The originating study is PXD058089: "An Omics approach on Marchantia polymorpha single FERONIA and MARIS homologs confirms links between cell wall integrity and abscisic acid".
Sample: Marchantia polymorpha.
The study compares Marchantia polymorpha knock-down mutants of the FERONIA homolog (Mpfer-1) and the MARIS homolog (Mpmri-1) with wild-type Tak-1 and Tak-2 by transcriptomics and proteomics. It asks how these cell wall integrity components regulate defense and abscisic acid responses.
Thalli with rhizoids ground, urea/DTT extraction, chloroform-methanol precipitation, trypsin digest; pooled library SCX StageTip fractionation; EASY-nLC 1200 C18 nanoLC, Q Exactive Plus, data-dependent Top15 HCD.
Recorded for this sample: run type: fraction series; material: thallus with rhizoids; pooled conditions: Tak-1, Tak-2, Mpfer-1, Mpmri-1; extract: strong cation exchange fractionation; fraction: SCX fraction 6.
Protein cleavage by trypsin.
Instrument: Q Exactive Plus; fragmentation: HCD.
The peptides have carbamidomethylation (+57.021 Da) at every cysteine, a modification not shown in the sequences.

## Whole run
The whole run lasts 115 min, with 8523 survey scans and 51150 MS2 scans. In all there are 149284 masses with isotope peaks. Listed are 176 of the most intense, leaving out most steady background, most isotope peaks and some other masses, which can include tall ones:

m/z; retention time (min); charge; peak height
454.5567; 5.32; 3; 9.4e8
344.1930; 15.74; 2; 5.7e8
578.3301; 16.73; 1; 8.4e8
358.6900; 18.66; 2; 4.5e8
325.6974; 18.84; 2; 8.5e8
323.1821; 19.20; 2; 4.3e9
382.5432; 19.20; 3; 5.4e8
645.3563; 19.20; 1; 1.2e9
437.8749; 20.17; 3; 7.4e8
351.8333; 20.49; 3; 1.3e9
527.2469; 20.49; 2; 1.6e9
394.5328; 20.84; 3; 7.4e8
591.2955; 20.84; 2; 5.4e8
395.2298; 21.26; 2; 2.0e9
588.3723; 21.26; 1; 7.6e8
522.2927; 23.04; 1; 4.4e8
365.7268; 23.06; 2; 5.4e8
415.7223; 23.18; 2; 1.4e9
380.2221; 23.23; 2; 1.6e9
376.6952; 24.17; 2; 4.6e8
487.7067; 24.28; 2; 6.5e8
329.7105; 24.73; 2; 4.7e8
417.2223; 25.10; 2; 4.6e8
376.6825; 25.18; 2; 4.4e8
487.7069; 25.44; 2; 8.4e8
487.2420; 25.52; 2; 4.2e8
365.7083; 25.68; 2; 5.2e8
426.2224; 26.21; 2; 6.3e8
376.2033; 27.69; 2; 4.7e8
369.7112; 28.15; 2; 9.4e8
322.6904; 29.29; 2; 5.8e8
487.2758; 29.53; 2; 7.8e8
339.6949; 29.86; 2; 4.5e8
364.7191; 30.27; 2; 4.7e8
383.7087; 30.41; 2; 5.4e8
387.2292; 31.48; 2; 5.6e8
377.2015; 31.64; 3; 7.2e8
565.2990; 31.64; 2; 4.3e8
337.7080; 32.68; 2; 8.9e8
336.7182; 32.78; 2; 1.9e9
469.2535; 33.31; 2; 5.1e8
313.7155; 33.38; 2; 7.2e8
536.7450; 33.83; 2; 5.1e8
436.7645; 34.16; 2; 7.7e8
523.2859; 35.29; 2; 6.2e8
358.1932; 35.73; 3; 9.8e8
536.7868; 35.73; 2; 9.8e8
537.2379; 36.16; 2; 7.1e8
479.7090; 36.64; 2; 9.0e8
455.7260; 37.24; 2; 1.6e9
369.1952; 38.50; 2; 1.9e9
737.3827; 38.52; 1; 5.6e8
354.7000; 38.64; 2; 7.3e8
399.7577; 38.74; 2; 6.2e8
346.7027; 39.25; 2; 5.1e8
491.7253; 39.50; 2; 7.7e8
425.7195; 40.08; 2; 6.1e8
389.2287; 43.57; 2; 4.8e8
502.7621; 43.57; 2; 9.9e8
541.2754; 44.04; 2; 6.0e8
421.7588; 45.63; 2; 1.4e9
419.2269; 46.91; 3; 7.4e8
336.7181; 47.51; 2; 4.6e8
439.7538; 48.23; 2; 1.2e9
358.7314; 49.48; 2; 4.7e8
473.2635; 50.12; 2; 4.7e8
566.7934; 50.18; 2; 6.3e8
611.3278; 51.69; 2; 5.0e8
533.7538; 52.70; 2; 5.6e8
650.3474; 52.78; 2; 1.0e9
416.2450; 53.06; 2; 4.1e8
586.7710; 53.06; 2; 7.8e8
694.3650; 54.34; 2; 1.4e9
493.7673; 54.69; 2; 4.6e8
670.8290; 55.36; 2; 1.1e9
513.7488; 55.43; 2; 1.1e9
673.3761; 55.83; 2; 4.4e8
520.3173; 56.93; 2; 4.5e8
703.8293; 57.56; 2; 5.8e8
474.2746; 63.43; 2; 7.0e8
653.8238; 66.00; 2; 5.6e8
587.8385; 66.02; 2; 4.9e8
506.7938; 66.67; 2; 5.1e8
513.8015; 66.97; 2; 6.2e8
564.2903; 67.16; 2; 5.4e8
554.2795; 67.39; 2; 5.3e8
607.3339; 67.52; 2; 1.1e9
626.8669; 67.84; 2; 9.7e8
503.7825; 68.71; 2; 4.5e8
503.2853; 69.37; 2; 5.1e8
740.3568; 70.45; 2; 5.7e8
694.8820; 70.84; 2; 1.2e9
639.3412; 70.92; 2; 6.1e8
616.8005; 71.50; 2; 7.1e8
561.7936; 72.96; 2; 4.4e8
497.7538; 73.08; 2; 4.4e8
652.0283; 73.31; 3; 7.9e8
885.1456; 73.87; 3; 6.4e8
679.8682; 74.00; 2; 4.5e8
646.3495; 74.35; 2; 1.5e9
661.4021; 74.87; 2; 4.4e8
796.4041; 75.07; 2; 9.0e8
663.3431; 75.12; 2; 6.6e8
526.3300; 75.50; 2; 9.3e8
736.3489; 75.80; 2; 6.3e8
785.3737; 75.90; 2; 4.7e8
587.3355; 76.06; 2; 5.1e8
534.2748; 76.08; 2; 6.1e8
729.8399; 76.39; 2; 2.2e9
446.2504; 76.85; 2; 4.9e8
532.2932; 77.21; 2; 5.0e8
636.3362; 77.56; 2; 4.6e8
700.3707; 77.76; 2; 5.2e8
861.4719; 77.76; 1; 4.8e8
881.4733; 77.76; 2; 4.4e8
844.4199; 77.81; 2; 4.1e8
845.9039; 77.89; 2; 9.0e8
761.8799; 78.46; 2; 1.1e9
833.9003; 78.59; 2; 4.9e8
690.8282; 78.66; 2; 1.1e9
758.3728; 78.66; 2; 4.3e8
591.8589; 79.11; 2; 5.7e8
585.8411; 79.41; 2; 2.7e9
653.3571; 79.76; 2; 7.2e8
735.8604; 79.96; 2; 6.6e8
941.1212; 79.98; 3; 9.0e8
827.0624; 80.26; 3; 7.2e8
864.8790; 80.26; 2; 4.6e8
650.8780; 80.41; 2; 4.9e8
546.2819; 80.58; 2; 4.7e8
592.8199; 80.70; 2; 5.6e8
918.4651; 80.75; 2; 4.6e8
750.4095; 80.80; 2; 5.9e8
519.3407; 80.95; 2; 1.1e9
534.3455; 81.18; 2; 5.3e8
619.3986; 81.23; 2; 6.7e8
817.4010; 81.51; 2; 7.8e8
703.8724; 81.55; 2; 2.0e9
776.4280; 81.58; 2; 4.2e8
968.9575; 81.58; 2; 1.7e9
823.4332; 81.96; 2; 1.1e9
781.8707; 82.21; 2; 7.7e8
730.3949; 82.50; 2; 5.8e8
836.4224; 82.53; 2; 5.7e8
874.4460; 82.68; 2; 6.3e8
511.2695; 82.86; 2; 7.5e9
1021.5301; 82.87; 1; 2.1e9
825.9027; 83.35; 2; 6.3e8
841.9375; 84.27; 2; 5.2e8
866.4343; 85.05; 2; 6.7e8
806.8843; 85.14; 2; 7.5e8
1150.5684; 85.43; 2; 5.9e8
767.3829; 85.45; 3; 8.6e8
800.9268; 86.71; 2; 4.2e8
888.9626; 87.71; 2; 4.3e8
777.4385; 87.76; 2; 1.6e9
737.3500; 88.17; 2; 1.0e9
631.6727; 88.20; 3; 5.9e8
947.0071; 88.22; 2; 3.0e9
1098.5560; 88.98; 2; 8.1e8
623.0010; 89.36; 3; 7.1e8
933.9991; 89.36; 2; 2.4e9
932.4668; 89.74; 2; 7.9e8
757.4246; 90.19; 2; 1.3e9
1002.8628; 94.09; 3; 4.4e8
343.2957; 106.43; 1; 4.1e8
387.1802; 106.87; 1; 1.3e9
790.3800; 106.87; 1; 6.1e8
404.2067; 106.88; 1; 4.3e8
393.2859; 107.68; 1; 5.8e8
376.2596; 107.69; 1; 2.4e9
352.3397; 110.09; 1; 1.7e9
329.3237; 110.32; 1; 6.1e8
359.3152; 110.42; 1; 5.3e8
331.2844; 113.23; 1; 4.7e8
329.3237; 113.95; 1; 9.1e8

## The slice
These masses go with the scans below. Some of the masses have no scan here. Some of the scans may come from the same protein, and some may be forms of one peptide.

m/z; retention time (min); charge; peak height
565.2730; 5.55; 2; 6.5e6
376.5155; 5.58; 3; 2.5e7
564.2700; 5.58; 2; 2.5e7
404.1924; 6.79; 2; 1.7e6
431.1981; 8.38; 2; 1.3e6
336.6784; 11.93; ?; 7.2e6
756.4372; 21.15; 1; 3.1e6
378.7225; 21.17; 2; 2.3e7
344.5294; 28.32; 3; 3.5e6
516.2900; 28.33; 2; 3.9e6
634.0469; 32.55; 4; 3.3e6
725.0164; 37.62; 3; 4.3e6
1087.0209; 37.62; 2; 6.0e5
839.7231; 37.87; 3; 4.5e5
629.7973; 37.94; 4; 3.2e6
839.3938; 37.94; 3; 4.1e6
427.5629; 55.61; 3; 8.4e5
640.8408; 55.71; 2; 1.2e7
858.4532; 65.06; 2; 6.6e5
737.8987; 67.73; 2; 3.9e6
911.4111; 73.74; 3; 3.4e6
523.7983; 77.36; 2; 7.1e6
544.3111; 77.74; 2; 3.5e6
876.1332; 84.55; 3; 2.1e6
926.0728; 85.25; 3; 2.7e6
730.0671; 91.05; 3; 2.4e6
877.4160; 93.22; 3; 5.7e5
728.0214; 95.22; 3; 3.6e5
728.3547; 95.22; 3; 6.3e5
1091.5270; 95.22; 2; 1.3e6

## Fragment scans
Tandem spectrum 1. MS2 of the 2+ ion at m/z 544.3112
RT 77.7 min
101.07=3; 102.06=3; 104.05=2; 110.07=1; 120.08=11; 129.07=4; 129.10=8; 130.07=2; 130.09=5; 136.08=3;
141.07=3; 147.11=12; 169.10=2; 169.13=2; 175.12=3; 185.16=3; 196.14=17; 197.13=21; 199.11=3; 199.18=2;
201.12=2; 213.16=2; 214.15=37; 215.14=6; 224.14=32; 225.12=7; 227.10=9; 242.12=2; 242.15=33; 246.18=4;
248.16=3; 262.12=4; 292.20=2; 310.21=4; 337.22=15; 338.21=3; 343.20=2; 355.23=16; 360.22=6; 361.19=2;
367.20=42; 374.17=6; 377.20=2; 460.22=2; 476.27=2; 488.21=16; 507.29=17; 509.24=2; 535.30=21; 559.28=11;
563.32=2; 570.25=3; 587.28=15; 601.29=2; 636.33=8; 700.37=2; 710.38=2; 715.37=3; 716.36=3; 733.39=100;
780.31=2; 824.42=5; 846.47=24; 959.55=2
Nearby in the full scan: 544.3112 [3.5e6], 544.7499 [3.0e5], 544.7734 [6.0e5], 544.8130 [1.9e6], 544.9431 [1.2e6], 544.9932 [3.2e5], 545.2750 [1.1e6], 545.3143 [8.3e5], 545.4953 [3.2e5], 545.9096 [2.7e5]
Fragment ions: 147.11 is y1; 246.18 is y2; 360.22 is y3; 507.29 is y4; 636.33 is y5; 733.39 is y6; 367.20 is y6++; 846.47 is y7; 959.55 is y8; 242.15 is b2; 355.23 is b3; 129.10 is y1-H2O; 130.09 is y1-NH3; 343.20 is y3-NH3; 715.37 is y6-H2O; 716.36 is y6-NH3; 224.14 is b2-H2O; 225.12 is b2-NH3; 337.22 is b3-H2O; 338.21 is b3-NH3; 563.32 is b5-H2O; 710.38 is b6-H2O; 824.42 is b7-H2O; 101.07 is a1; 214.15 is a2; 535.30 is prec-H2O++; 199.11 is internal PE-CO; 227.10 is internal PE; 262.12 is internal FN; 361.19 is internal FNV; 374.17 is internal PEF; 488.21 is internal PEFN; 587.28 is internal PEFNV; 102.06 is immonium E; 120.08 is immonium F
ID: QLIPEFNVK
Posterior probability: 0.99

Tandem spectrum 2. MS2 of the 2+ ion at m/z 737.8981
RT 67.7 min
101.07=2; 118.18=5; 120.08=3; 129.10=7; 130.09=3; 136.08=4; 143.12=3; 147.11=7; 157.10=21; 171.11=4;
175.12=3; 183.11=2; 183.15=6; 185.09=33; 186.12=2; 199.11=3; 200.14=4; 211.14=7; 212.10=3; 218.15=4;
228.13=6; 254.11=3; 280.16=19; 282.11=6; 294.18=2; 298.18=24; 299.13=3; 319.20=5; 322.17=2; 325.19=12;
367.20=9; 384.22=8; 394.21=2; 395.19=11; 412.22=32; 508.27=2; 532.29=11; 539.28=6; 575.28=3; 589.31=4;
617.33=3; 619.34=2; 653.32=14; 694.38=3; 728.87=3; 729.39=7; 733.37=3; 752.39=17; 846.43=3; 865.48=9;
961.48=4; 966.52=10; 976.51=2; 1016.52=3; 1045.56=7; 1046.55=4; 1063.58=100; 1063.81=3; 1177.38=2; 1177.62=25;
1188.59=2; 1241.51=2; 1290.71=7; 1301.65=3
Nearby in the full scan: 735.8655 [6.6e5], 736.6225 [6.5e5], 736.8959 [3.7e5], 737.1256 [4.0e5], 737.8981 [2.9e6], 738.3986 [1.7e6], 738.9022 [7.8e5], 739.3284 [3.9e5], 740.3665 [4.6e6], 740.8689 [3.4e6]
Fragment ions: 147.11 is y1; 218.15 is y2; 319.20 is y3; 539.28 is y5; 653.32 is y6; 752.39 is y7; 865.48 is y8; 966.52 is y9; 1063.58 is y10; 532.29 is y10++; 1177.62 is y11; 589.31 is y11++; 1290.71 is y12; 694.38 is y13++; 185.09 is b2; 298.18 is b3; 412.22 is b4; 129.10 is y1-H2O; 130.09 is y1-NH3; 200.14 is y2-H2O; 1045.56 is y10-H2O; 1046.55 is y10-NH3; 280.16 is b3-H2O; 394.21 is b4-H2O; 395.19 is b4-NH3; 976.51 is b10-NH3; 157.10 is a2; 384.22 is a4; 729.39 is prec-NH3++; 171.11 is internal PT-CO; 183.15 is internal PL-CO; 199.11 is internal PT; 211.14 is internal PL; 212.10 is internal NP; 228.13 is internal LN; 325.19 is internal PLN; 136.08 is immonium Y
ID: SPLNPTLVNGYTAK
Posterior probability: 0.99

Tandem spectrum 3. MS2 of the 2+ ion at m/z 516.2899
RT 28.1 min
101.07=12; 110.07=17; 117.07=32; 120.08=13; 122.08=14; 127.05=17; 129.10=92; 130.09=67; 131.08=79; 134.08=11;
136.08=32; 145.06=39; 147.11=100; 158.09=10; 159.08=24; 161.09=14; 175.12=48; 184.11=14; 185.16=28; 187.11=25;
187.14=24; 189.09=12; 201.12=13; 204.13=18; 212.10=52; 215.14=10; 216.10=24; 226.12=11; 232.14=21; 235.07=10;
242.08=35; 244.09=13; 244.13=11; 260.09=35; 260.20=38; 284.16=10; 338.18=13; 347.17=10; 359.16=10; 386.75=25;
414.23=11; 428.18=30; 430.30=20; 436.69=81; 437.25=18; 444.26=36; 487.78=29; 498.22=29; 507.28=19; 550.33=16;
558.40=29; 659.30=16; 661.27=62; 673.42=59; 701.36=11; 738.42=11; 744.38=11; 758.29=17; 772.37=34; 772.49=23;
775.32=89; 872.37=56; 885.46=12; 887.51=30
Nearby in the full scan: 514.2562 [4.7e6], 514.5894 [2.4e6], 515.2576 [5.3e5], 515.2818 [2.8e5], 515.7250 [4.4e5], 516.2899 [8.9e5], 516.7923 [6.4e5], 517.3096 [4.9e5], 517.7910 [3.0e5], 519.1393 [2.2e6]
Fragment ions: 147.11 is y1; 260.20 is y2; 430.30 is y4; 558.40 is y5; 673.42 is y6; 772.49 is y7; 386.75 is y7++; 887.51 is y8; 444.26 is y8++; 487.78 is y9++; 145.06 is b2; 260.09 is b3; 359.16 is b4; 659.30 is b7; 772.37 is b8; 885.46 is b9; 129.10 is y1-H2O; 130.09 is y1-NH3; 127.05 is b2-H2O; 242.08 is b3-H2O; 117.07 is a2; 507.28 is prec-H2O++; 414.23 is internal DKGI
ID: GSDVDKGILK
Posterior probability: 0.99

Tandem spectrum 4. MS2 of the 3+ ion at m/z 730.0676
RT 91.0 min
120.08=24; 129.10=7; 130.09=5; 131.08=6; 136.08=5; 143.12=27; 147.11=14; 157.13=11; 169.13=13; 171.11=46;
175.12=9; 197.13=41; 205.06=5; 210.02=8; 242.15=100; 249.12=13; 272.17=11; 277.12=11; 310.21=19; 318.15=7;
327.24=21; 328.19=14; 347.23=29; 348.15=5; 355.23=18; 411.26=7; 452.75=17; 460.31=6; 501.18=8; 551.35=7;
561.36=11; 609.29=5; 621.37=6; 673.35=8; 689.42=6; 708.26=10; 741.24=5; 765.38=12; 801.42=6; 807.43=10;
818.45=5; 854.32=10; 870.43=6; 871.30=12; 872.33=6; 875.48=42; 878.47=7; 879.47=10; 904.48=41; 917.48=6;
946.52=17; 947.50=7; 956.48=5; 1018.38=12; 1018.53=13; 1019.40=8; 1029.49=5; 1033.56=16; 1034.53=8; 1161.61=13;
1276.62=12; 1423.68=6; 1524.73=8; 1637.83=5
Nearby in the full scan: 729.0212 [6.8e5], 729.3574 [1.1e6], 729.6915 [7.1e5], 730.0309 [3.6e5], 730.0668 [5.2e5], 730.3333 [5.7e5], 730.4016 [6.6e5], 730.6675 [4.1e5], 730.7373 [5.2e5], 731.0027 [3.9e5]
Fragment ions: nothing assigned
ID: no confident match

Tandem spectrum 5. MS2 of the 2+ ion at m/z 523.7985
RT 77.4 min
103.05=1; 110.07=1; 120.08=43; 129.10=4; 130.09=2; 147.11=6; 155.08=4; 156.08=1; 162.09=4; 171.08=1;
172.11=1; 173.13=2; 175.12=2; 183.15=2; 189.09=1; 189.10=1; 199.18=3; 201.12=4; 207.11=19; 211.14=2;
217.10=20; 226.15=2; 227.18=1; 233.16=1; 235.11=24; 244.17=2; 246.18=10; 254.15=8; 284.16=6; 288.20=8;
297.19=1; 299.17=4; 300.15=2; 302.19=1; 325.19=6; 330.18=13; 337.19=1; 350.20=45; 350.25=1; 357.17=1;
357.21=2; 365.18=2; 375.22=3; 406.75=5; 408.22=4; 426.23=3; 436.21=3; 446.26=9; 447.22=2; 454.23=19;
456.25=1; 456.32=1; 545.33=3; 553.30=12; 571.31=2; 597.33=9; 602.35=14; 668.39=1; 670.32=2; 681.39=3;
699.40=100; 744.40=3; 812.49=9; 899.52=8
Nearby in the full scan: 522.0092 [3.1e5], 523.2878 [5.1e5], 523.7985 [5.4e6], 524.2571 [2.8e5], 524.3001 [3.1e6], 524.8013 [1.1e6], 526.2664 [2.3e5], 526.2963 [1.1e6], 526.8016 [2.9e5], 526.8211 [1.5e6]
Fragment ions: 147.11 is y1; 246.18 is y2; 375.22 is y3; 446.26 is y4; 545.33 is y5; 602.35 is y6; 699.40 is y7; 350.20 is y7++; 812.49 is y8; 406.75 is y8++; 899.52 is y9; 235.11 is b2; 129.10 is y1-H2O; 130.09 is y1-NH3; 357.21 is y3-H2O; 681.39 is y7-H2O; 217.10 is b2-H2O; 330.18 is b3-H2O; 207.11 is a2; 155.08 is internal PG; 173.13 is internal SL-CO; 183.15 is internal LP-CO; 201.12 is internal SL; 211.14 is internal LP; 254.15 is internal PGV; 300.15 is internal VAE; 325.19 is internal PGVA; 357.17 is internal GVAE; 454.23 is internal PGVAE; 553.30 is internal PGVAEV; 120.08 is immonium F
ID: FSLPGVAEVK
Posterior probability: 0.99

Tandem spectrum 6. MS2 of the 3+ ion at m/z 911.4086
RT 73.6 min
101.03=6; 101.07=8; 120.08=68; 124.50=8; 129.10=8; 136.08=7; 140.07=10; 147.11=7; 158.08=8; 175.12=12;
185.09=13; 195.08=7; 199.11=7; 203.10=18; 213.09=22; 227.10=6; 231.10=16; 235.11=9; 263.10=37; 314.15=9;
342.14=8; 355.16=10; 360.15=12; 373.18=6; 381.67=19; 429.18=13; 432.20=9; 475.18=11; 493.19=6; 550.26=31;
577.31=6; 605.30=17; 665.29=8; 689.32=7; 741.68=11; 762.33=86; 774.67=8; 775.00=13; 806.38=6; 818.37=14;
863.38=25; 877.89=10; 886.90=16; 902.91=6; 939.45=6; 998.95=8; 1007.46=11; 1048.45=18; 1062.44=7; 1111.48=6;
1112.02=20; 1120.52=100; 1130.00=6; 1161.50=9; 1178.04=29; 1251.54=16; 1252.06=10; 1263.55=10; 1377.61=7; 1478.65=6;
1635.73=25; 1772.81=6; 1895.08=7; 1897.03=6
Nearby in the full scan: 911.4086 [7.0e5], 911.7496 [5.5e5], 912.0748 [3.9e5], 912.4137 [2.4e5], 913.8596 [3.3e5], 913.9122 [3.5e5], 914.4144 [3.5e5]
Fragment ions: 175.12 is y1; 550.26 is y6; 665.29 is y7; 762.33 is y8; 381.67 is y8++; 863.38 is y9; 432.20 is y9++; 1048.45 is y11; 1263.55 is y13; 1635.73 is y16; 818.37 is y16++; 1772.81 is y17; 886.90 is y17++; 1007.46 is y19++; 1178.04 is y22++; 231.10 is b2; 493.19 is b4; 1120.52 is b20++; 877.89 is y17-H2O++; 998.95 is y19-NH3++; 1112.02 is y21-NH3++; 213.09 is b2-H2O; 360.15 is b3-H2O; 475.18 is b4-H2O; 1111.48 is b20-H2O++; 203.10 is a2; 199.11 is internal TP; 227.10 is internal PE; 235.11 is internal FD-CO; 263.10 is internal FD; 314.15 is internal QGQ; 355.16 is internal PEQ; 605.30 is internal PEQIH; 101.07 is immonium Q; 120.08 is immonium F
ID: ETFDPEQIHPFQSQGQTPDGSSGSR
Posterior probability: 0.99

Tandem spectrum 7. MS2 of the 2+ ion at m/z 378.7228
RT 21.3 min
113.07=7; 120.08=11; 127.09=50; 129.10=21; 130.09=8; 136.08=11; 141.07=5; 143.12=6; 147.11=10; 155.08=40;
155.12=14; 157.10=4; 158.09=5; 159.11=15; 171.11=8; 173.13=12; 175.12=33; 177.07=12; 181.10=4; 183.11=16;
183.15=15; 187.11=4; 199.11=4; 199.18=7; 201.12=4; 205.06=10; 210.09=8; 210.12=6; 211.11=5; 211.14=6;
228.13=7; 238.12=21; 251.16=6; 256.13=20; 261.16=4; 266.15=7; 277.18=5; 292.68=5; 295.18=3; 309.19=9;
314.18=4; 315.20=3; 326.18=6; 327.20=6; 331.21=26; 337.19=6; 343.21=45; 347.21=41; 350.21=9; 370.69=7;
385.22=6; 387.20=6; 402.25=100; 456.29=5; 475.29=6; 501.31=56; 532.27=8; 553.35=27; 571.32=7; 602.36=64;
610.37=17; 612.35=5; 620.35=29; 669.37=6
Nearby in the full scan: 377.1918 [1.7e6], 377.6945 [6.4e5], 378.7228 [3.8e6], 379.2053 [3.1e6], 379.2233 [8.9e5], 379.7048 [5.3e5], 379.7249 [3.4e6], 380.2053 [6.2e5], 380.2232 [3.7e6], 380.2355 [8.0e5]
Fragment ions: 175.12 is y1; 331.21 is y3; 402.25 is y4; 501.31 is y5; 251.16 is y5++; 602.36 is y6; 350.21 is y7++; 155.08 is b2; 256.13 is b3; 158.09 is y1-NH3; 314.18 is y3-NH3; 385.22 is y4-NH3; 292.68 is y6-H2O++; 238.12 is b3-H2O; 337.19 is b4-H2O; 127.09 is a2; 228.13 is a3; 129.10 is internal GV-CO; 143.12 is internal VA-CO; 157.10 is internal GV; 171.11 is internal VA; 173.13 is internal TV-CO; 181.10 is internal PT-H2O; 183.11 is internal TV-H2O; 199.11 is internal PT; 201.12 is internal TV; 327.20 is internal VAGV
ID: GPTVAGVR
Posterior probability: 0.99

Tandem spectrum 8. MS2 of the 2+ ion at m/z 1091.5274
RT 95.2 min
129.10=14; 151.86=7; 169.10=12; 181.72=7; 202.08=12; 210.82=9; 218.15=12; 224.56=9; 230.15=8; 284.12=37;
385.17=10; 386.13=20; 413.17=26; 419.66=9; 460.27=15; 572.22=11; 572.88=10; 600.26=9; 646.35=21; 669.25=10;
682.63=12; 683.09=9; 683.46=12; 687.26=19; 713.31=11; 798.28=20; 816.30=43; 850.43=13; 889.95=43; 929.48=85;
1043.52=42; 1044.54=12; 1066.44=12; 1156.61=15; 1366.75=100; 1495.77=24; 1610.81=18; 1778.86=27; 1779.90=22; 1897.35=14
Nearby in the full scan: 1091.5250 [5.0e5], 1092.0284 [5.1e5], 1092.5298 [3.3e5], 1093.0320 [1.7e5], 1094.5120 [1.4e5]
Fragment ions: 218.15 is y2; 460.27 is y4; 646.35 is y5; 929.48 is y7; 1043.52 is y8; 1156.61 is y9; 1366.75 is y11; 1495.77 is y12; 1610.81 is y13; 889.95 is y15++; 202.08 is b3; 572.22 is b7; 687.26 is b8; 816.30 is b9; 129.10 is y1-H2O; 386.13 is b5-H2O; 669.25 is b8-H2O; 798.28 is b9-H2O; 169.10 is internal PA; 284.12 is internal DPA; 413.17 is internal PADE
ID: GGSSDPADEPLLNPWWELAK
Posterior probability: 0.99

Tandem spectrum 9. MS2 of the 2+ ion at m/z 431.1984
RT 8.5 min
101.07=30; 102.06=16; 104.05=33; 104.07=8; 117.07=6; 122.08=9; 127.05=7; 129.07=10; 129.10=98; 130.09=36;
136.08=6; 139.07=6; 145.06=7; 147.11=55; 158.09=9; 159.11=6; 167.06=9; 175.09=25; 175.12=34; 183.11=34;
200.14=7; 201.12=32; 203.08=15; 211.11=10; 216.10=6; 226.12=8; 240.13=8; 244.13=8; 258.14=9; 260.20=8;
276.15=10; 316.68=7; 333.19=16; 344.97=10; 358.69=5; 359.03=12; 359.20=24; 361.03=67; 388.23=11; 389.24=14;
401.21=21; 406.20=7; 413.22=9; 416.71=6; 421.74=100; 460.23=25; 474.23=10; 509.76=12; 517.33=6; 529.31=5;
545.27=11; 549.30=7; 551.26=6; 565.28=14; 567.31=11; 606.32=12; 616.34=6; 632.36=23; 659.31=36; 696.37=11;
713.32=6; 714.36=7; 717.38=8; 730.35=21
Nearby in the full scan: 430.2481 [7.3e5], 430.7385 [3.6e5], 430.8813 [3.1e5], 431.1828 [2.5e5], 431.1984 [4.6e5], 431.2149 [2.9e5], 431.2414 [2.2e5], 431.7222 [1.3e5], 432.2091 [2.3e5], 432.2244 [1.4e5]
Fragment ions: 175.12 is y1; 359.20 is y3; 474.23 is y4; 545.27 is y5; 659.31 is y6; 730.35 is y7; 203.08 is b2; 158.09 is y1-NH3; 713.32 is y7-NH3; 175.09 is a2; 104.05 is immonium M
ID: MANADSPR
Posterior probability: 0.99
Apparently also in the isolation window: EVDKLEK/2 at m/z 430.74, with 147.11 is y1; 276.15 is y2; 389.24 is y3; 517.33 is y4; 632.36 is y5; 714.36 is b6

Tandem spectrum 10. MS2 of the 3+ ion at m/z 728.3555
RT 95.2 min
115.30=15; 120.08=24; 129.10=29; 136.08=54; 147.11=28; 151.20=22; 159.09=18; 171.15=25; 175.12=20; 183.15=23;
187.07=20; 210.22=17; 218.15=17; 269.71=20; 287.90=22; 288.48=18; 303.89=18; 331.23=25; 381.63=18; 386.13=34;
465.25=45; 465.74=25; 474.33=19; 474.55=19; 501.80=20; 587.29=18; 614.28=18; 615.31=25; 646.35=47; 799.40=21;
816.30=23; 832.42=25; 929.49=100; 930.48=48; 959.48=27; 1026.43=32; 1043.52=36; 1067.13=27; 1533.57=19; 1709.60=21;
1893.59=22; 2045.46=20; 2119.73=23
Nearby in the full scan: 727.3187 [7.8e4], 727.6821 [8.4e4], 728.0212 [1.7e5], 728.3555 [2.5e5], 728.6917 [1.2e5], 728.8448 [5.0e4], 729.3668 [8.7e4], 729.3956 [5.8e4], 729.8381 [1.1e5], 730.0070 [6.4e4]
Fragment ions: 147.11 is y1; 218.15 is y2; 331.23 is y3; 646.35 is y5; 832.42 is y6; 929.49 is y7; 465.25 is y7++; 1043.52 is y8; 816.30 is b9; 1026.43 is b11; 129.10 is y1-H2O; 386.13 is b5-H2O; 159.09 is immonium W
ID: GGSSDPADEPLLNPWWELAK at M+1
Posterior probability: 0.90

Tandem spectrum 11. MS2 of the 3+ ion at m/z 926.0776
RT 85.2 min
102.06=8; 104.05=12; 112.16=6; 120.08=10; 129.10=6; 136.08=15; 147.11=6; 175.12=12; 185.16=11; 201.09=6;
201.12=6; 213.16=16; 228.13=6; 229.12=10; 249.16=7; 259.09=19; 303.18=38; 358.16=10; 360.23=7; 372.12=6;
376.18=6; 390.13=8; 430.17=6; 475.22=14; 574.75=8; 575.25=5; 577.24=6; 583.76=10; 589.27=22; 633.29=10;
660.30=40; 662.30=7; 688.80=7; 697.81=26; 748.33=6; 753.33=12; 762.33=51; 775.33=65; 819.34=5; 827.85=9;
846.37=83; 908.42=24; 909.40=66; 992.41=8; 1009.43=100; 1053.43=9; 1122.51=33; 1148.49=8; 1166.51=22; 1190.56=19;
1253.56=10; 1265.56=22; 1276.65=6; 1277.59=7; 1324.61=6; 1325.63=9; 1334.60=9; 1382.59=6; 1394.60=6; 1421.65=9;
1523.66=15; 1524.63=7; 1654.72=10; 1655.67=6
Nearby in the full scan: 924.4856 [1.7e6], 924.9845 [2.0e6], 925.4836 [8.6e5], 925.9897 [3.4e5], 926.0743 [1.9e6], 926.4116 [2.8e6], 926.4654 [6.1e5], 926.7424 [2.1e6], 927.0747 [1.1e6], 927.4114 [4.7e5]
Fragment ions: 175.12 is y1; 303.18 is y3; 475.22 is y5; 589.27 is y6; 660.30 is y7; 775.33 is y8; 846.37 is y9; 1009.43 is y10; 1122.51 is y11; 1253.56 is y12; 1382.59 is y13; 201.09 is b2; 1053.43 is b11; 1166.51 is b12; 583.76 is b12++; 1265.56 is b13; 633.29 is b13++; 697.81 is b14++; 1523.66 is b15; 762.33 is b15++; 827.85 is b16++; 992.41 is y10-NH3; 1148.49 is b12-H2O; 574.75 is b12-H2O++; 575.25 is b12-NH3++; 688.80 is b14-H2O++; 753.33 is b15-H2O++; 819.34 is b16-NH3++; 185.16 is internal LV-CO; 201.12 is internal SL; 213.16 is internal LV; 229.12 is internal LD; 259.09 is internal EE; 358.16 is internal VEE; 372.12 is internal EEM-H2O; 390.13 is internal EEM; 102.06 is immonium E; 104.05 is immonium M; 136.08 is immonium Y
ID: AEDGLDHGNGSLVEEMLYADANGDGAR
Posterior probability: 0.99

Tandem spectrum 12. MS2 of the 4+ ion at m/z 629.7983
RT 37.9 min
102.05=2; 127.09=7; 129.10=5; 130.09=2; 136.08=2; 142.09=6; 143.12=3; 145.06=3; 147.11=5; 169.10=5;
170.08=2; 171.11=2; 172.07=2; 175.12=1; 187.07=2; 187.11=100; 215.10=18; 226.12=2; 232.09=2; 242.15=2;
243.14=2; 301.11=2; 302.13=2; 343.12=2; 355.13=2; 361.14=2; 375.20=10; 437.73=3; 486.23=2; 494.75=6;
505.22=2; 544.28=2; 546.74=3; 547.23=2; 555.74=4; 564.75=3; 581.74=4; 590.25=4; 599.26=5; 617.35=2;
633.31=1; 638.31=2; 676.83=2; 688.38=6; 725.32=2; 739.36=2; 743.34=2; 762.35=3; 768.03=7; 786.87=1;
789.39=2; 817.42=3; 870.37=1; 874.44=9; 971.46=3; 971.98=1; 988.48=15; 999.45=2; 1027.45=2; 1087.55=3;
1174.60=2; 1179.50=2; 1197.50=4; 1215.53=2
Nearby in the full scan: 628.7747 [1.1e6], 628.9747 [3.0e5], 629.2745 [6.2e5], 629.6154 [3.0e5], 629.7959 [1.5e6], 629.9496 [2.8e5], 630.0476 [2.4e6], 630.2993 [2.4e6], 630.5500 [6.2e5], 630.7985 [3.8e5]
Fragment ions: 147.11 is y1; 375.20 is y3; 617.35 is y5; 688.38 is y6; 817.42 is y7; 874.44 is y8; 437.73 is y8++; 988.48 is y9; 494.75 is y9++; 1087.55 is y10; 544.28 is y10++; 1174.60 is y11; 638.31 is y12++; 789.39 is y15++; 971.46 is y18++; 768.03 is y22+++; 215.10 is b2; 302.13 is b3; 129.10 is y1-H2O; 130.09 is y1-NH3; 486.23 is y9-NH3++; 555.74 is b11-NH3++; 187.11 is a2; 145.06 is internal SG; 172.07 is internal NG; 187.07 is internal GE; 232.09 is internal SGS; 243.14 is internal NK; 301.11 is internal NGE; 361.14 is internal SGSE; 102.05 is immonium E
ID: DVSGSELNHSTNTSVNGEANKPMK
Posterior probability: 0.99

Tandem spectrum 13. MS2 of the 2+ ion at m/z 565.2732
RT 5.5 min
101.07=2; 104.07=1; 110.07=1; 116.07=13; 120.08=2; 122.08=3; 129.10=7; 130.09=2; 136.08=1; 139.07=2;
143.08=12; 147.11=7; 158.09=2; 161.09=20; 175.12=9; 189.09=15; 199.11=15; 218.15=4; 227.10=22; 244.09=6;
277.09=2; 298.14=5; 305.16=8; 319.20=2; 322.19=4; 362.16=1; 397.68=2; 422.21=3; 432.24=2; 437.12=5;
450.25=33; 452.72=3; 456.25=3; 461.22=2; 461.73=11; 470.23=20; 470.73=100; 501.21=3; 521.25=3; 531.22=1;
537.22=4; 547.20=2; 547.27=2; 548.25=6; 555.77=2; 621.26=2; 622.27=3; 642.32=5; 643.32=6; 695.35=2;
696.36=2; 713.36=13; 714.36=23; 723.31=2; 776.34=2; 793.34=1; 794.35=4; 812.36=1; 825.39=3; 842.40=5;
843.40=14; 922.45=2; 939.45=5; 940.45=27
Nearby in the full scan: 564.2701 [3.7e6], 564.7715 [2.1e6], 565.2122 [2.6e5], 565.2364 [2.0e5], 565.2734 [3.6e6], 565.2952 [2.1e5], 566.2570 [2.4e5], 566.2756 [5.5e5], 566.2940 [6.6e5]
Fragment ions: 147.11 is y1; 218.15 is y2; 319.20 is y3; 456.25 is y4; 642.32 is y6; 713.36 is y7; 842.40 is y8; 939.45 is y9; 470.23 is y9++; 189.09 is b2; 129.10 is y1-H2O; 130.09 is y1-NH3; 695.35 is y7-H2O; 461.22 is y9-H2O++; 161.09 is a2; 298.14 is internal PEA; 621.26 is internal PEAGEH; 110.07 is immonium H; 461.73 is y9-H2O++ isotope; 470.73 is y9++ isotope; 622.27 is internal PEAGEH isotope; 643.32 is y6 isotope; 696.36 is y7-H2O isotope; 714.36 is y7 isotope; 843.40 is y8 isotope; 940.45 is y9 isotope
ID: STPEAGEHTAK at M+2
Posterior probability: 0.99

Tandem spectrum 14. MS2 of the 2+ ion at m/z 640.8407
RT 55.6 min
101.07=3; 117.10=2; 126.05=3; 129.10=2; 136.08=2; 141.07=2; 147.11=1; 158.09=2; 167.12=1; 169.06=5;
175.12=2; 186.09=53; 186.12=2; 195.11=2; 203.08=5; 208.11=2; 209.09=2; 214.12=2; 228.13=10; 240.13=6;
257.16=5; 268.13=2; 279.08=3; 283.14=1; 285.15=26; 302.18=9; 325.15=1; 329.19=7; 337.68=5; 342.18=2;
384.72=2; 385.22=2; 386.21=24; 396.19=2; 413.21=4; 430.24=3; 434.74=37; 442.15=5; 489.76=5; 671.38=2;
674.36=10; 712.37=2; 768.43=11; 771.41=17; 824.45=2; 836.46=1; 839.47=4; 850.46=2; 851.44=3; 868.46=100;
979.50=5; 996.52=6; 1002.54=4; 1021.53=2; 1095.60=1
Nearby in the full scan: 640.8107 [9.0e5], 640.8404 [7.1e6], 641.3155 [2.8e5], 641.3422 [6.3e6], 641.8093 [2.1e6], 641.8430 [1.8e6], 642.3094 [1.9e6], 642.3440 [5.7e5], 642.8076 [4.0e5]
Fragment ions: 175.12 is y1; 329.19 is y3; 430.24 is y4; 674.36 is y6; 337.68 is y6++; 771.41 is y7; 386.21 is y7++; 868.46 is y8; 434.74 is y8++; 996.52 is y9; 1095.60 is y10; 186.09 is b2; 285.15 is b3; 413.21 is b4; 851.44 is b8; 850.46 is y8-H2O; 979.50 is y9-NH3; 489.76 is y9-H2O++; 169.06 is b2-NH3; 268.13 is b3-NH3; 396.19 is b4-NH3; 158.09 is a2; 257.16 is a3; 385.22 is a4; 167.12 is internal PP-CO; 195.11 is internal PP; 214.12 is internal NV; 228.13 is internal VQ; 342.18 is internal NVQ; 101.07 is immonium Q
ID: ANVQPPPFTPGR
Posterior probability: 0.99

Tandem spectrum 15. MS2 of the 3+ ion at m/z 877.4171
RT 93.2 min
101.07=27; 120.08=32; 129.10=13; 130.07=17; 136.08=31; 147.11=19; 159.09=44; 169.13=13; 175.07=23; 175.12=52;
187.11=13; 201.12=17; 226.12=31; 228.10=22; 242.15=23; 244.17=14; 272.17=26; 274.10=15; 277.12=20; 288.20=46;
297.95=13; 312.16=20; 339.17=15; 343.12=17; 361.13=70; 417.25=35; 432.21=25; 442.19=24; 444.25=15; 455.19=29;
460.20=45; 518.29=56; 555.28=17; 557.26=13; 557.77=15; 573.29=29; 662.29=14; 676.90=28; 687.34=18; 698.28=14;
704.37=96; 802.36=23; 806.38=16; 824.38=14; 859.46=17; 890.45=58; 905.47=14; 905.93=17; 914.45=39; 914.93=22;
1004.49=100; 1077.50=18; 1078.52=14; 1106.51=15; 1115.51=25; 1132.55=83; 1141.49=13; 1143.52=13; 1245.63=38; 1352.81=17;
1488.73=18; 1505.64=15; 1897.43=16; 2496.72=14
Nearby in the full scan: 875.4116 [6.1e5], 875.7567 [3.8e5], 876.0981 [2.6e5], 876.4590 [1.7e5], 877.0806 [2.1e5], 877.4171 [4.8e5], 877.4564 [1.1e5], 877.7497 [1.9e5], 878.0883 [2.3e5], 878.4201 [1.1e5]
Fragment ions: 175.12 is y1; 288.20 is y2; 417.25 is y3; 518.29 is y4; 704.37 is y5; 890.45 is y6; 1004.49 is y7; 1132.55 is y8; 1245.63 is y9; 1488.73 is y12; 914.45 is y15++; 175.07 is b2; 361.13 is b4; 460.20 is b5; 573.29 is b6; 687.34 is b7; 802.36 is b8; 1141.49 is b11; 1115.51 is y8-NH3; 557.77 is y8-H2O++; 905.93 is y15-NH3++; 228.10 is b3-H2O; 343.12 is b4-H2O; 442.19 is b5-H2O; 555.28 is b6-H2O; 226.12 is internal PQ; 242.15 is internal LQ; 274.10 is internal SAD; 455.19 is internal NDPQ; 101.07 is immonium Q; 159.09 is immonium W
ID: SSADVLNDPQNDGALQNWWTELR at M+1
Posterior probability: 0.98

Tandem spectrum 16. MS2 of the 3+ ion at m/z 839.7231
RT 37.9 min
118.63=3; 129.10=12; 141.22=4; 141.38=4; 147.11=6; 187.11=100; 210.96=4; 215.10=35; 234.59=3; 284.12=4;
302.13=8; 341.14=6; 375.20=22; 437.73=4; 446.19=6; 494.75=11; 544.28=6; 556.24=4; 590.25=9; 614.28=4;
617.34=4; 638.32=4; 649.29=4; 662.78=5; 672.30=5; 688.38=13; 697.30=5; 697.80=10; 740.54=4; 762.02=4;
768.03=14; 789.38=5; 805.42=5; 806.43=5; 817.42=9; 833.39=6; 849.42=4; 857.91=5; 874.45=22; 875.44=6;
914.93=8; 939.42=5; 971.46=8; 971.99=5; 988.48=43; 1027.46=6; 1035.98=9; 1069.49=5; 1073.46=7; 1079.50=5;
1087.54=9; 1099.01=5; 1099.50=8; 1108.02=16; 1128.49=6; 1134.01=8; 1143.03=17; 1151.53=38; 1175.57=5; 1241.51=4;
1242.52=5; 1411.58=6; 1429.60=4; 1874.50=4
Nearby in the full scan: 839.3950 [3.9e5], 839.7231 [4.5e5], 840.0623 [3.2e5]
Fragment ions: 147.11 is y1; 375.20 is y3; 617.34 is y5; 688.38 is y6; 817.42 is y7; 874.45 is y8; 437.73 is y8++; 988.48 is y9; 494.75 is y9++; 1087.54 is y10; 544.28 is y10++; 638.32 is y12++; 789.38 is y15++; 857.91 is y16++; 914.93 is y17++; 971.46 is y18++; 1035.98 is y19++; 1079.50 is y20++; 1108.02 is y21++; 1151.53 is y22++; 768.03 is y22+++; 215.10 is b2; 302.13 is b3; 446.19 is b5; 939.42 is b9; 1429.60 is b14; 129.10 is y1-H2O; 1027.46 is y19-NH3++; 1099.01 is y21-H2O++; 1099.50 is y21-NH3++; 1143.03 is y22-NH3++; 284.12 is b3-H2O; 341.14 is b4-H2O; 662.78 is b13-H2O++; 1411.58 is b14-H2O; 187.11 is a2; 833.39 is prec-H2O+++
ID: DVSGSELNHSTNTSVNGEANKPMK at M+1
Posterior probability: 0.90

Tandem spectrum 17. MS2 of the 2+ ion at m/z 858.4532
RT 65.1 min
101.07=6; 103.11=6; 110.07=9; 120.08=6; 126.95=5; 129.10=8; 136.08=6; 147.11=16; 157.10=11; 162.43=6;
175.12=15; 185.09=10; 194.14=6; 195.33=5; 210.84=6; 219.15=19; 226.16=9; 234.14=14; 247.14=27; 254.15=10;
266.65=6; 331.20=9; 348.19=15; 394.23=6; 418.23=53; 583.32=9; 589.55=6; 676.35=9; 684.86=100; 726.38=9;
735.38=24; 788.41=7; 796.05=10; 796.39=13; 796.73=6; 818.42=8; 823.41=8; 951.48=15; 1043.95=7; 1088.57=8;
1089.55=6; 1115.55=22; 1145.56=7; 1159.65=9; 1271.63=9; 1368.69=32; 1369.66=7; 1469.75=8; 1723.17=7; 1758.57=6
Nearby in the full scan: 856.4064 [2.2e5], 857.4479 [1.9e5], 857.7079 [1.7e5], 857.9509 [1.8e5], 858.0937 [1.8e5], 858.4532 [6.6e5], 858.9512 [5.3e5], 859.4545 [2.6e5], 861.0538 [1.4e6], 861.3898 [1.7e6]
Fragment ions: 147.11 is y1; 234.14 is y2; 418.23 is y4; 788.41 is y7; 1115.55 is y10; 1271.63 is y12; 1368.69 is y13; 684.86 is y13++; 1469.75 is y14; 735.38 is y14++; 247.14 is b2; 348.19 is b3; 129.10 is y1-H2O; 676.35 is y13-NH3++; 726.38 is y14-H2O++; 583.32 is b6-H2O; 219.15 is a2; 157.10 is internal GV; 185.09 is internal PS; 254.15 is internal PGV; 101.07 is immonium Q; 120.08 is immonium F
ID: VFTPGVAQQELQPSSK
Posterior probability: 0.90

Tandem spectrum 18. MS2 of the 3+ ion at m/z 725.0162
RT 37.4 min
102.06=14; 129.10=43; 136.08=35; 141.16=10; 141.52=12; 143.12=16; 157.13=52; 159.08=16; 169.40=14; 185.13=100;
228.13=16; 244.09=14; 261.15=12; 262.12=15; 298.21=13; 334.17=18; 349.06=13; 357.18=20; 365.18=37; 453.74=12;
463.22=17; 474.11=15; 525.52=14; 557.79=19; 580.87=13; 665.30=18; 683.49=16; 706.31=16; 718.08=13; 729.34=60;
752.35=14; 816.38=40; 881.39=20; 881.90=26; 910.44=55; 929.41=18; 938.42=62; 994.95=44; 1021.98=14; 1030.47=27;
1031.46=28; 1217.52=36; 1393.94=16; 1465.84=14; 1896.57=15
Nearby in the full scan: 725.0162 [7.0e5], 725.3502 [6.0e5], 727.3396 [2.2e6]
Fragment ions: 261.15 is y2; 729.34 is y6; 365.18 is y6++; 816.38 is y7; 1031.46 is y10; 1217.52 is y12; 752.35 is y15++; 881.39 is y17++; 938.42 is y18++; 994.95 is y19++; 1030.47 is y20++; 185.13 is b2; 298.21 is b3; 129.10 is y1-H2O; 929.41 is y18-H2O++; 157.13 is a2; 159.08 is internal AS; 228.13 is internal LN; 244.09 is internal NE; 357.18 is internal LNE; 102.06 is immonium E; 881.90 is y17++ isotope
ID: LALNEEASKGESGASPQDQNK
Posterior probability: 0.99

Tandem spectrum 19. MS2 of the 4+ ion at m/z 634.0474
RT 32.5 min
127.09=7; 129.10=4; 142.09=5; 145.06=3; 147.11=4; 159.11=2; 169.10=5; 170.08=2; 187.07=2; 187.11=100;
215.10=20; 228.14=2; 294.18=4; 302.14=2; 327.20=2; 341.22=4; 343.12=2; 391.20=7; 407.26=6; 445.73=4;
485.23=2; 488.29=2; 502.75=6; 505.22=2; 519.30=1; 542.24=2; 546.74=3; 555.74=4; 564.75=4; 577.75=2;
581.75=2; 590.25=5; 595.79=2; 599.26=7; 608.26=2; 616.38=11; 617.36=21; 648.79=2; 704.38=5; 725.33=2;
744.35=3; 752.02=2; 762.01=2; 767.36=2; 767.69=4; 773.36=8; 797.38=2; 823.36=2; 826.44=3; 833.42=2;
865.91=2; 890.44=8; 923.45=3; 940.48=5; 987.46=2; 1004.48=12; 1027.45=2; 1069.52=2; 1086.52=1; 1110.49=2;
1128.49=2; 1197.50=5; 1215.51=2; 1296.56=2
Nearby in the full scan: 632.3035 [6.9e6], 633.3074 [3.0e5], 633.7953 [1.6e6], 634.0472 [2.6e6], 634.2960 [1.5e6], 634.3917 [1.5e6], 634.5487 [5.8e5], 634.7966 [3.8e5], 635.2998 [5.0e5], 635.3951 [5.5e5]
Fragment ions: 147.11 is y1; 391.20 is y3; 519.30 is y4; 704.38 is y6; 833.42 is y7; 890.44 is y8; 445.73 is y8++; 1004.48 is y9; 502.75 is y9++; 595.79 is y11++; 797.38 is y15++; 865.91 is y16++; 744.35 is y21+++; 773.36 is y22+++; 215.10 is b2; 302.14 is b3; 129.10 is y1-H2O; 327.20 is y3-CH4SO; 826.44 is y8-CH4SO; 940.48 is y9-CH4SO; 987.46 is y9-NH3; 1086.52 is y10-NH3; 505.22 is b10-NH3++; 555.74 is b11-NH3++; 187.11 is a2; 145.06 is internal SG; 187.07 is internal GE; 228.14 is internal LN
ID: DVSGSELNHSTNTSVNGEANKPM[Oxidation]K at M+1
Posterior probability: 0.95

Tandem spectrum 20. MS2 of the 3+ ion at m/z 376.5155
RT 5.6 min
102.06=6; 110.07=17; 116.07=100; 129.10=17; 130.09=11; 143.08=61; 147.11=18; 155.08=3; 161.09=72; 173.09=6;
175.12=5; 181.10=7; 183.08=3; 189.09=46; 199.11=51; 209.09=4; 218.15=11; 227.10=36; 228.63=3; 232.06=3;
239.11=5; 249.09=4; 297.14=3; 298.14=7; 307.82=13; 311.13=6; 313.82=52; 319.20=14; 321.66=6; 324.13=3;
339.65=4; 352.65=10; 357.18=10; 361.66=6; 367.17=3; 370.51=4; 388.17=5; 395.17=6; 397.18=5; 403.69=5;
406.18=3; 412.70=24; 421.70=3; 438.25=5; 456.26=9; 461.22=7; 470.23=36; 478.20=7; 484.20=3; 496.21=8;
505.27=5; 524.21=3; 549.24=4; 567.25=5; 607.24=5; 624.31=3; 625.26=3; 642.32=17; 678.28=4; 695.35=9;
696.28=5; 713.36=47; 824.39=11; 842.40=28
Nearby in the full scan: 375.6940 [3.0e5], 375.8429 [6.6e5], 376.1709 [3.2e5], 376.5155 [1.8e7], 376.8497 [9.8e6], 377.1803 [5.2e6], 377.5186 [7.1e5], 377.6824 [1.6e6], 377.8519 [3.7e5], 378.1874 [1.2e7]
Fragment ions: 147.11 is y1; 218.15 is y2; 319.20 is y3; 456.26 is y4; 228.63 is y4++; 642.32 is y6; 321.66 is y6++; 713.36 is y7; 357.18 is y7++; 842.40 is y8; 421.70 is y8++; 470.23 is y9++; 313.82 is y9+++; 189.09 is b2; 129.10 is y1-H2O; 130.09 is y1-NH3; 438.25 is y4-H2O; 624.31 is y6-H2O; 695.35 is y7-H2O; 824.39 is y8-H2O; 412.70 is y8-H2O++; 461.22 is y9-H2O++; 161.09 is a2; 370.51 is prec-H2O+++; 155.08 is internal TA-H2O; 173.09 is internal TA; 181.10 is internal TP-H2O; 199.11 is internal TP; 209.09 is internal PE-H2O; 227.10 is internal PE; 239.11 is internal HT; 298.14 is internal PEA; 324.13 is internal GEH; 395.17 is internal AGEH; 484.20 is internal PEAGE; 102.06 is immonium E; 110.07 is immonium H
ID: STPEAGEHTAK
Posterior probability: 0.99

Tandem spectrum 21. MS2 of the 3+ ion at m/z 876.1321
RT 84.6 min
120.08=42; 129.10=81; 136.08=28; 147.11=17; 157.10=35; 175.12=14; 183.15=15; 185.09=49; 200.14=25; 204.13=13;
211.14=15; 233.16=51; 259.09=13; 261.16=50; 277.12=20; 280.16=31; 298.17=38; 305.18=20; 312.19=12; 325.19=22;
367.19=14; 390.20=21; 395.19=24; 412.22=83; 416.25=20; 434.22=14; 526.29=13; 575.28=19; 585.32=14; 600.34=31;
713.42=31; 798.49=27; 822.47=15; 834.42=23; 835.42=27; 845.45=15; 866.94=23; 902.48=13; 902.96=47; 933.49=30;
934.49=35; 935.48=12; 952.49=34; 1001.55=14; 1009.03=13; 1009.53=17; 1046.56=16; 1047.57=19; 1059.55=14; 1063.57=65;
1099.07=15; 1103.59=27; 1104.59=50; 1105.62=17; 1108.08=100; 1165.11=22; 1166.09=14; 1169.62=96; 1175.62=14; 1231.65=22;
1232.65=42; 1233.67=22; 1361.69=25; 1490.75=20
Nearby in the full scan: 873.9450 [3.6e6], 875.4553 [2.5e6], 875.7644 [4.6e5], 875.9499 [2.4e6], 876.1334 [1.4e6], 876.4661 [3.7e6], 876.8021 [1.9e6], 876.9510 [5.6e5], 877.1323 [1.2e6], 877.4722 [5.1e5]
Relative to scan 2, this peptide measures about 1151.59 Da heavier. The peaks in common include scan 2's b2, b3, b4 and y1. Moved by the same mass, divided by the ion's charge: that scan's y10++ to 1108.08 (y21++ here), y11++ to 1165.11 (y22++ here).
Fragment ions: 147.11 is y1; 416.25 is y4; 600.34 is y6; 713.42 is y7; 1169.62 is y11; 585.32 is y11++; 845.45 is y16++; 902.96 is y17++; 952.49 is y18++; 1009.03 is y19++; 1059.55 is y20++; 1108.08 is y21++; 1165.11 is y22++; 185.09 is b2; 298.17 is b3; 412.22 is b4; 822.47 is b8; 129.10 is y1-H2O; 200.14 is y2-H2O; 1099.07 is y21-H2O++; 280.16 is b3-H2O; 395.19 is b4-NH3; 1231.65 is b24-H2O++; 157.10 is a2; 183.15 is internal PL-CO; 211.14 is internal PL; 312.19 is internal PTL; 325.19 is internal PLN; 526.29 is internal PTLVN[Deamidated]; 136.08 is immonium Y; 1009.53 is y19++ isotope
ID: SPLNPTLVN[Deamidated]GYTAKPLMDLPSPTAK
Posterior probability: 0.98

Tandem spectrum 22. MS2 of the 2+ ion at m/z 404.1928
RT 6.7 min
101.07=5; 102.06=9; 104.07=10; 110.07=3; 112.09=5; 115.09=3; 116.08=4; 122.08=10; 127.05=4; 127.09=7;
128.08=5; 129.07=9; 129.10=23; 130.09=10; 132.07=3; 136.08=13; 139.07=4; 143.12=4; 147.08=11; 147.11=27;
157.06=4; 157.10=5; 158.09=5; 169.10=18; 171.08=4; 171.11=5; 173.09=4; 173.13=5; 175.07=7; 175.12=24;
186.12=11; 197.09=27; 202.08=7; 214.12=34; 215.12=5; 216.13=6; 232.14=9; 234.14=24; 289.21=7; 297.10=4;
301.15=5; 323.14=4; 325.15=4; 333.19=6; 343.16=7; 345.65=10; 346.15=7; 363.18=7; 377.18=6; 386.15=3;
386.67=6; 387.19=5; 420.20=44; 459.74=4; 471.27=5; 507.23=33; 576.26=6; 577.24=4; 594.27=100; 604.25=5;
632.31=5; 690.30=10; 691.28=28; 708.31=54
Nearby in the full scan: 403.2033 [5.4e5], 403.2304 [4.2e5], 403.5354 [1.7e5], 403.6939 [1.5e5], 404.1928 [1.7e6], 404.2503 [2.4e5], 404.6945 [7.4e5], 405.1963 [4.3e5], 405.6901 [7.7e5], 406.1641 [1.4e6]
Fragment ions: 175.12 is y1; 232.14 is y2; 363.18 is y3; 420.20 is y4; 507.23 is y5; 594.27 is y6; 708.31 is y7; 214.12 is b2; 301.15 is b3; 158.09 is y1-NH3; 215.12 is y2-NH3; 577.24 is y6-NH3; 690.30 is y7-H2O; 691.28 is y7-NH3; 345.65 is y7-H2O++; 197.09 is b2-NH3; 186.12 is a2; 147.08 is internal SS-CO; 157.06 is internal SS-H2O; 175.07 is internal SS; 202.08 is internal NS; 112.09 is immonium R-NH3
ID: VNSSGMGR
Posterior probability: 0.99

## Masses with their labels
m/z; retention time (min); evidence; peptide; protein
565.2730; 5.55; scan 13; STPEAGEHTAK at M+2; DUF4005 domain-containing protein (A0A176W4N4)
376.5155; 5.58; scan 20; STPEAGEHTAK; DUF4005 domain-containing protein (A0A176W4N4)
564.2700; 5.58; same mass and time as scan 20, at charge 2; STPEAGEHTAK; DUF4005 domain-containing protein (A0A176W4N4)
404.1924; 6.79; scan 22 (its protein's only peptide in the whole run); VNSSGMGR; SOUL heme-binding protein (A0A2R6W813) (rests on one peptide)
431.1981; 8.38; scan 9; MANADSPR; Uncharacterized protein (A0A176WK84)
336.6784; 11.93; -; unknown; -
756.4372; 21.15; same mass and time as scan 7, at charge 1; GPTVAGVR; Uncharacterized protein (A0A176WK84)
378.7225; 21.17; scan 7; GPTVAGVR; Uncharacterized protein (A0A176WK84)
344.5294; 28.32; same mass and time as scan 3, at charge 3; GSDVDKGILK; DUF4005 domain-containing protein (A0A176W4N4)
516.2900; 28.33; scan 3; GSDVDKGILK; DUF4005 domain-containing protein (A0A176W4N4)
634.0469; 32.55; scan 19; DVSGSELNHSTNTSVNGEANKPM[Oxidation]K at M+1; DUF4005 domain-containing protein (A0A176W4N4)
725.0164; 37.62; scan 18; LALNEEASKGESGASPQDQNK; DUF4005 domain-containing protein (A0A176W4N4)
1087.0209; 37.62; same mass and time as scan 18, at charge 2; LALNEEASKGESGASPQDQNK; DUF4005 domain-containing protein (A0A176W4N4)
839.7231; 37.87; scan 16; DVSGSELNHSTNTSVNGEANKPMK at M+1; DUF4005 domain-containing protein (A0A176W4N4)
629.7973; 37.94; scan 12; DVSGSELNHSTNTSVNGEANKPMK; DUF4005 domain-containing protein (A0A176W4N4)
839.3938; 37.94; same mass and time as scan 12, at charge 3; DVSGSELNHSTNTSVNGEANKPMK; DUF4005 domain-containing protein (A0A176W4N4)
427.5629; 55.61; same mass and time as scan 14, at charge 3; ANVQPPPFTPGR; Uncharacterized protein (A0A176WK84)
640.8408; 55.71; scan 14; ANVQPPPFTPGR; Uncharacterized protein (A0A176WK84)
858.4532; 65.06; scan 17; VFTPGVAQQELQPSSK; Lipoxygenase domain-containing protein (A0A176W6R5)
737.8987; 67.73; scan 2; SPLNPTLVNGYTAK; Uncharacterized protein (A0A176WK84)
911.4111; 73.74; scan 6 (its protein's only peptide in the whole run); ETFDPEQIHPFQSQGQTPDGSSGSR; Uncharacterized protein (A0A176VLT6) (rests on one peptide)
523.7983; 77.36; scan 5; FSLPGVAEVK; DUF4005 domain-containing protein (A0A176W4N4)
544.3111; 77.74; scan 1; QLIPEFNVK; Lipoxygenase domain-containing protein (A0A176W6R5)
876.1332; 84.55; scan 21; SPLNPTLVN[Deamidated]GYTAKPLMDLPSPTAK; Uncharacterized protein (A0A176WK84)
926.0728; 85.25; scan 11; AEDGLDHGNGSLVEEMLYADANGDGAR; DUF4005 domain-containing protein (A0A176W4N4)
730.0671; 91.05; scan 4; unknown; -
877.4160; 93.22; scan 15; SSADVLNDPQNDGALQNWWTELR at M+1; Lipoxygenase domain-containing protein (A0A176W6R5)
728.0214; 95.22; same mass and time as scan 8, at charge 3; GGSSDPADEPLLNPWWELAK; Lipoxygenase domain-containing protein (A0A176W6R5)
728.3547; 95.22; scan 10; GGSSDPADEPLLNPWWELAK at M+1; Lipoxygenase domain-containing protein (A0A176W6R5)
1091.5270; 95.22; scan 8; GGSSDPADEPLLNPWWELAK; Lipoxygenase domain-containing protein (A0A176W6R5)

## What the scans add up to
- Scans 1, 8, 10, 15 and 17: 4 peptides of Lipoxygenase domain-containing protein (AXG93_312s1140, A0A176W6R5). These scans cover residues 483-498, 501-520, 674-696 and 754-762 of its 917 residues.
- Scans 2, 7, 9, 14 and 21: 5 peptides of Uncharacterized protein (AXG93_2139s1300, A0A176WK84). These scans cover residues 71-78, 271-295, 321-332 and 353-360 of its 547 residues.
- Scans 3, 5, 11, 12, 13, 16, 18, 19 and 20: 6 peptides of DUF4005 domain-containing protein (AXG93_1062s1190, A0A176W4N4). These scans cover residues 59-79, 327-336, 366-376, 531-557, 635-644 and 683-706 of its 901 residues.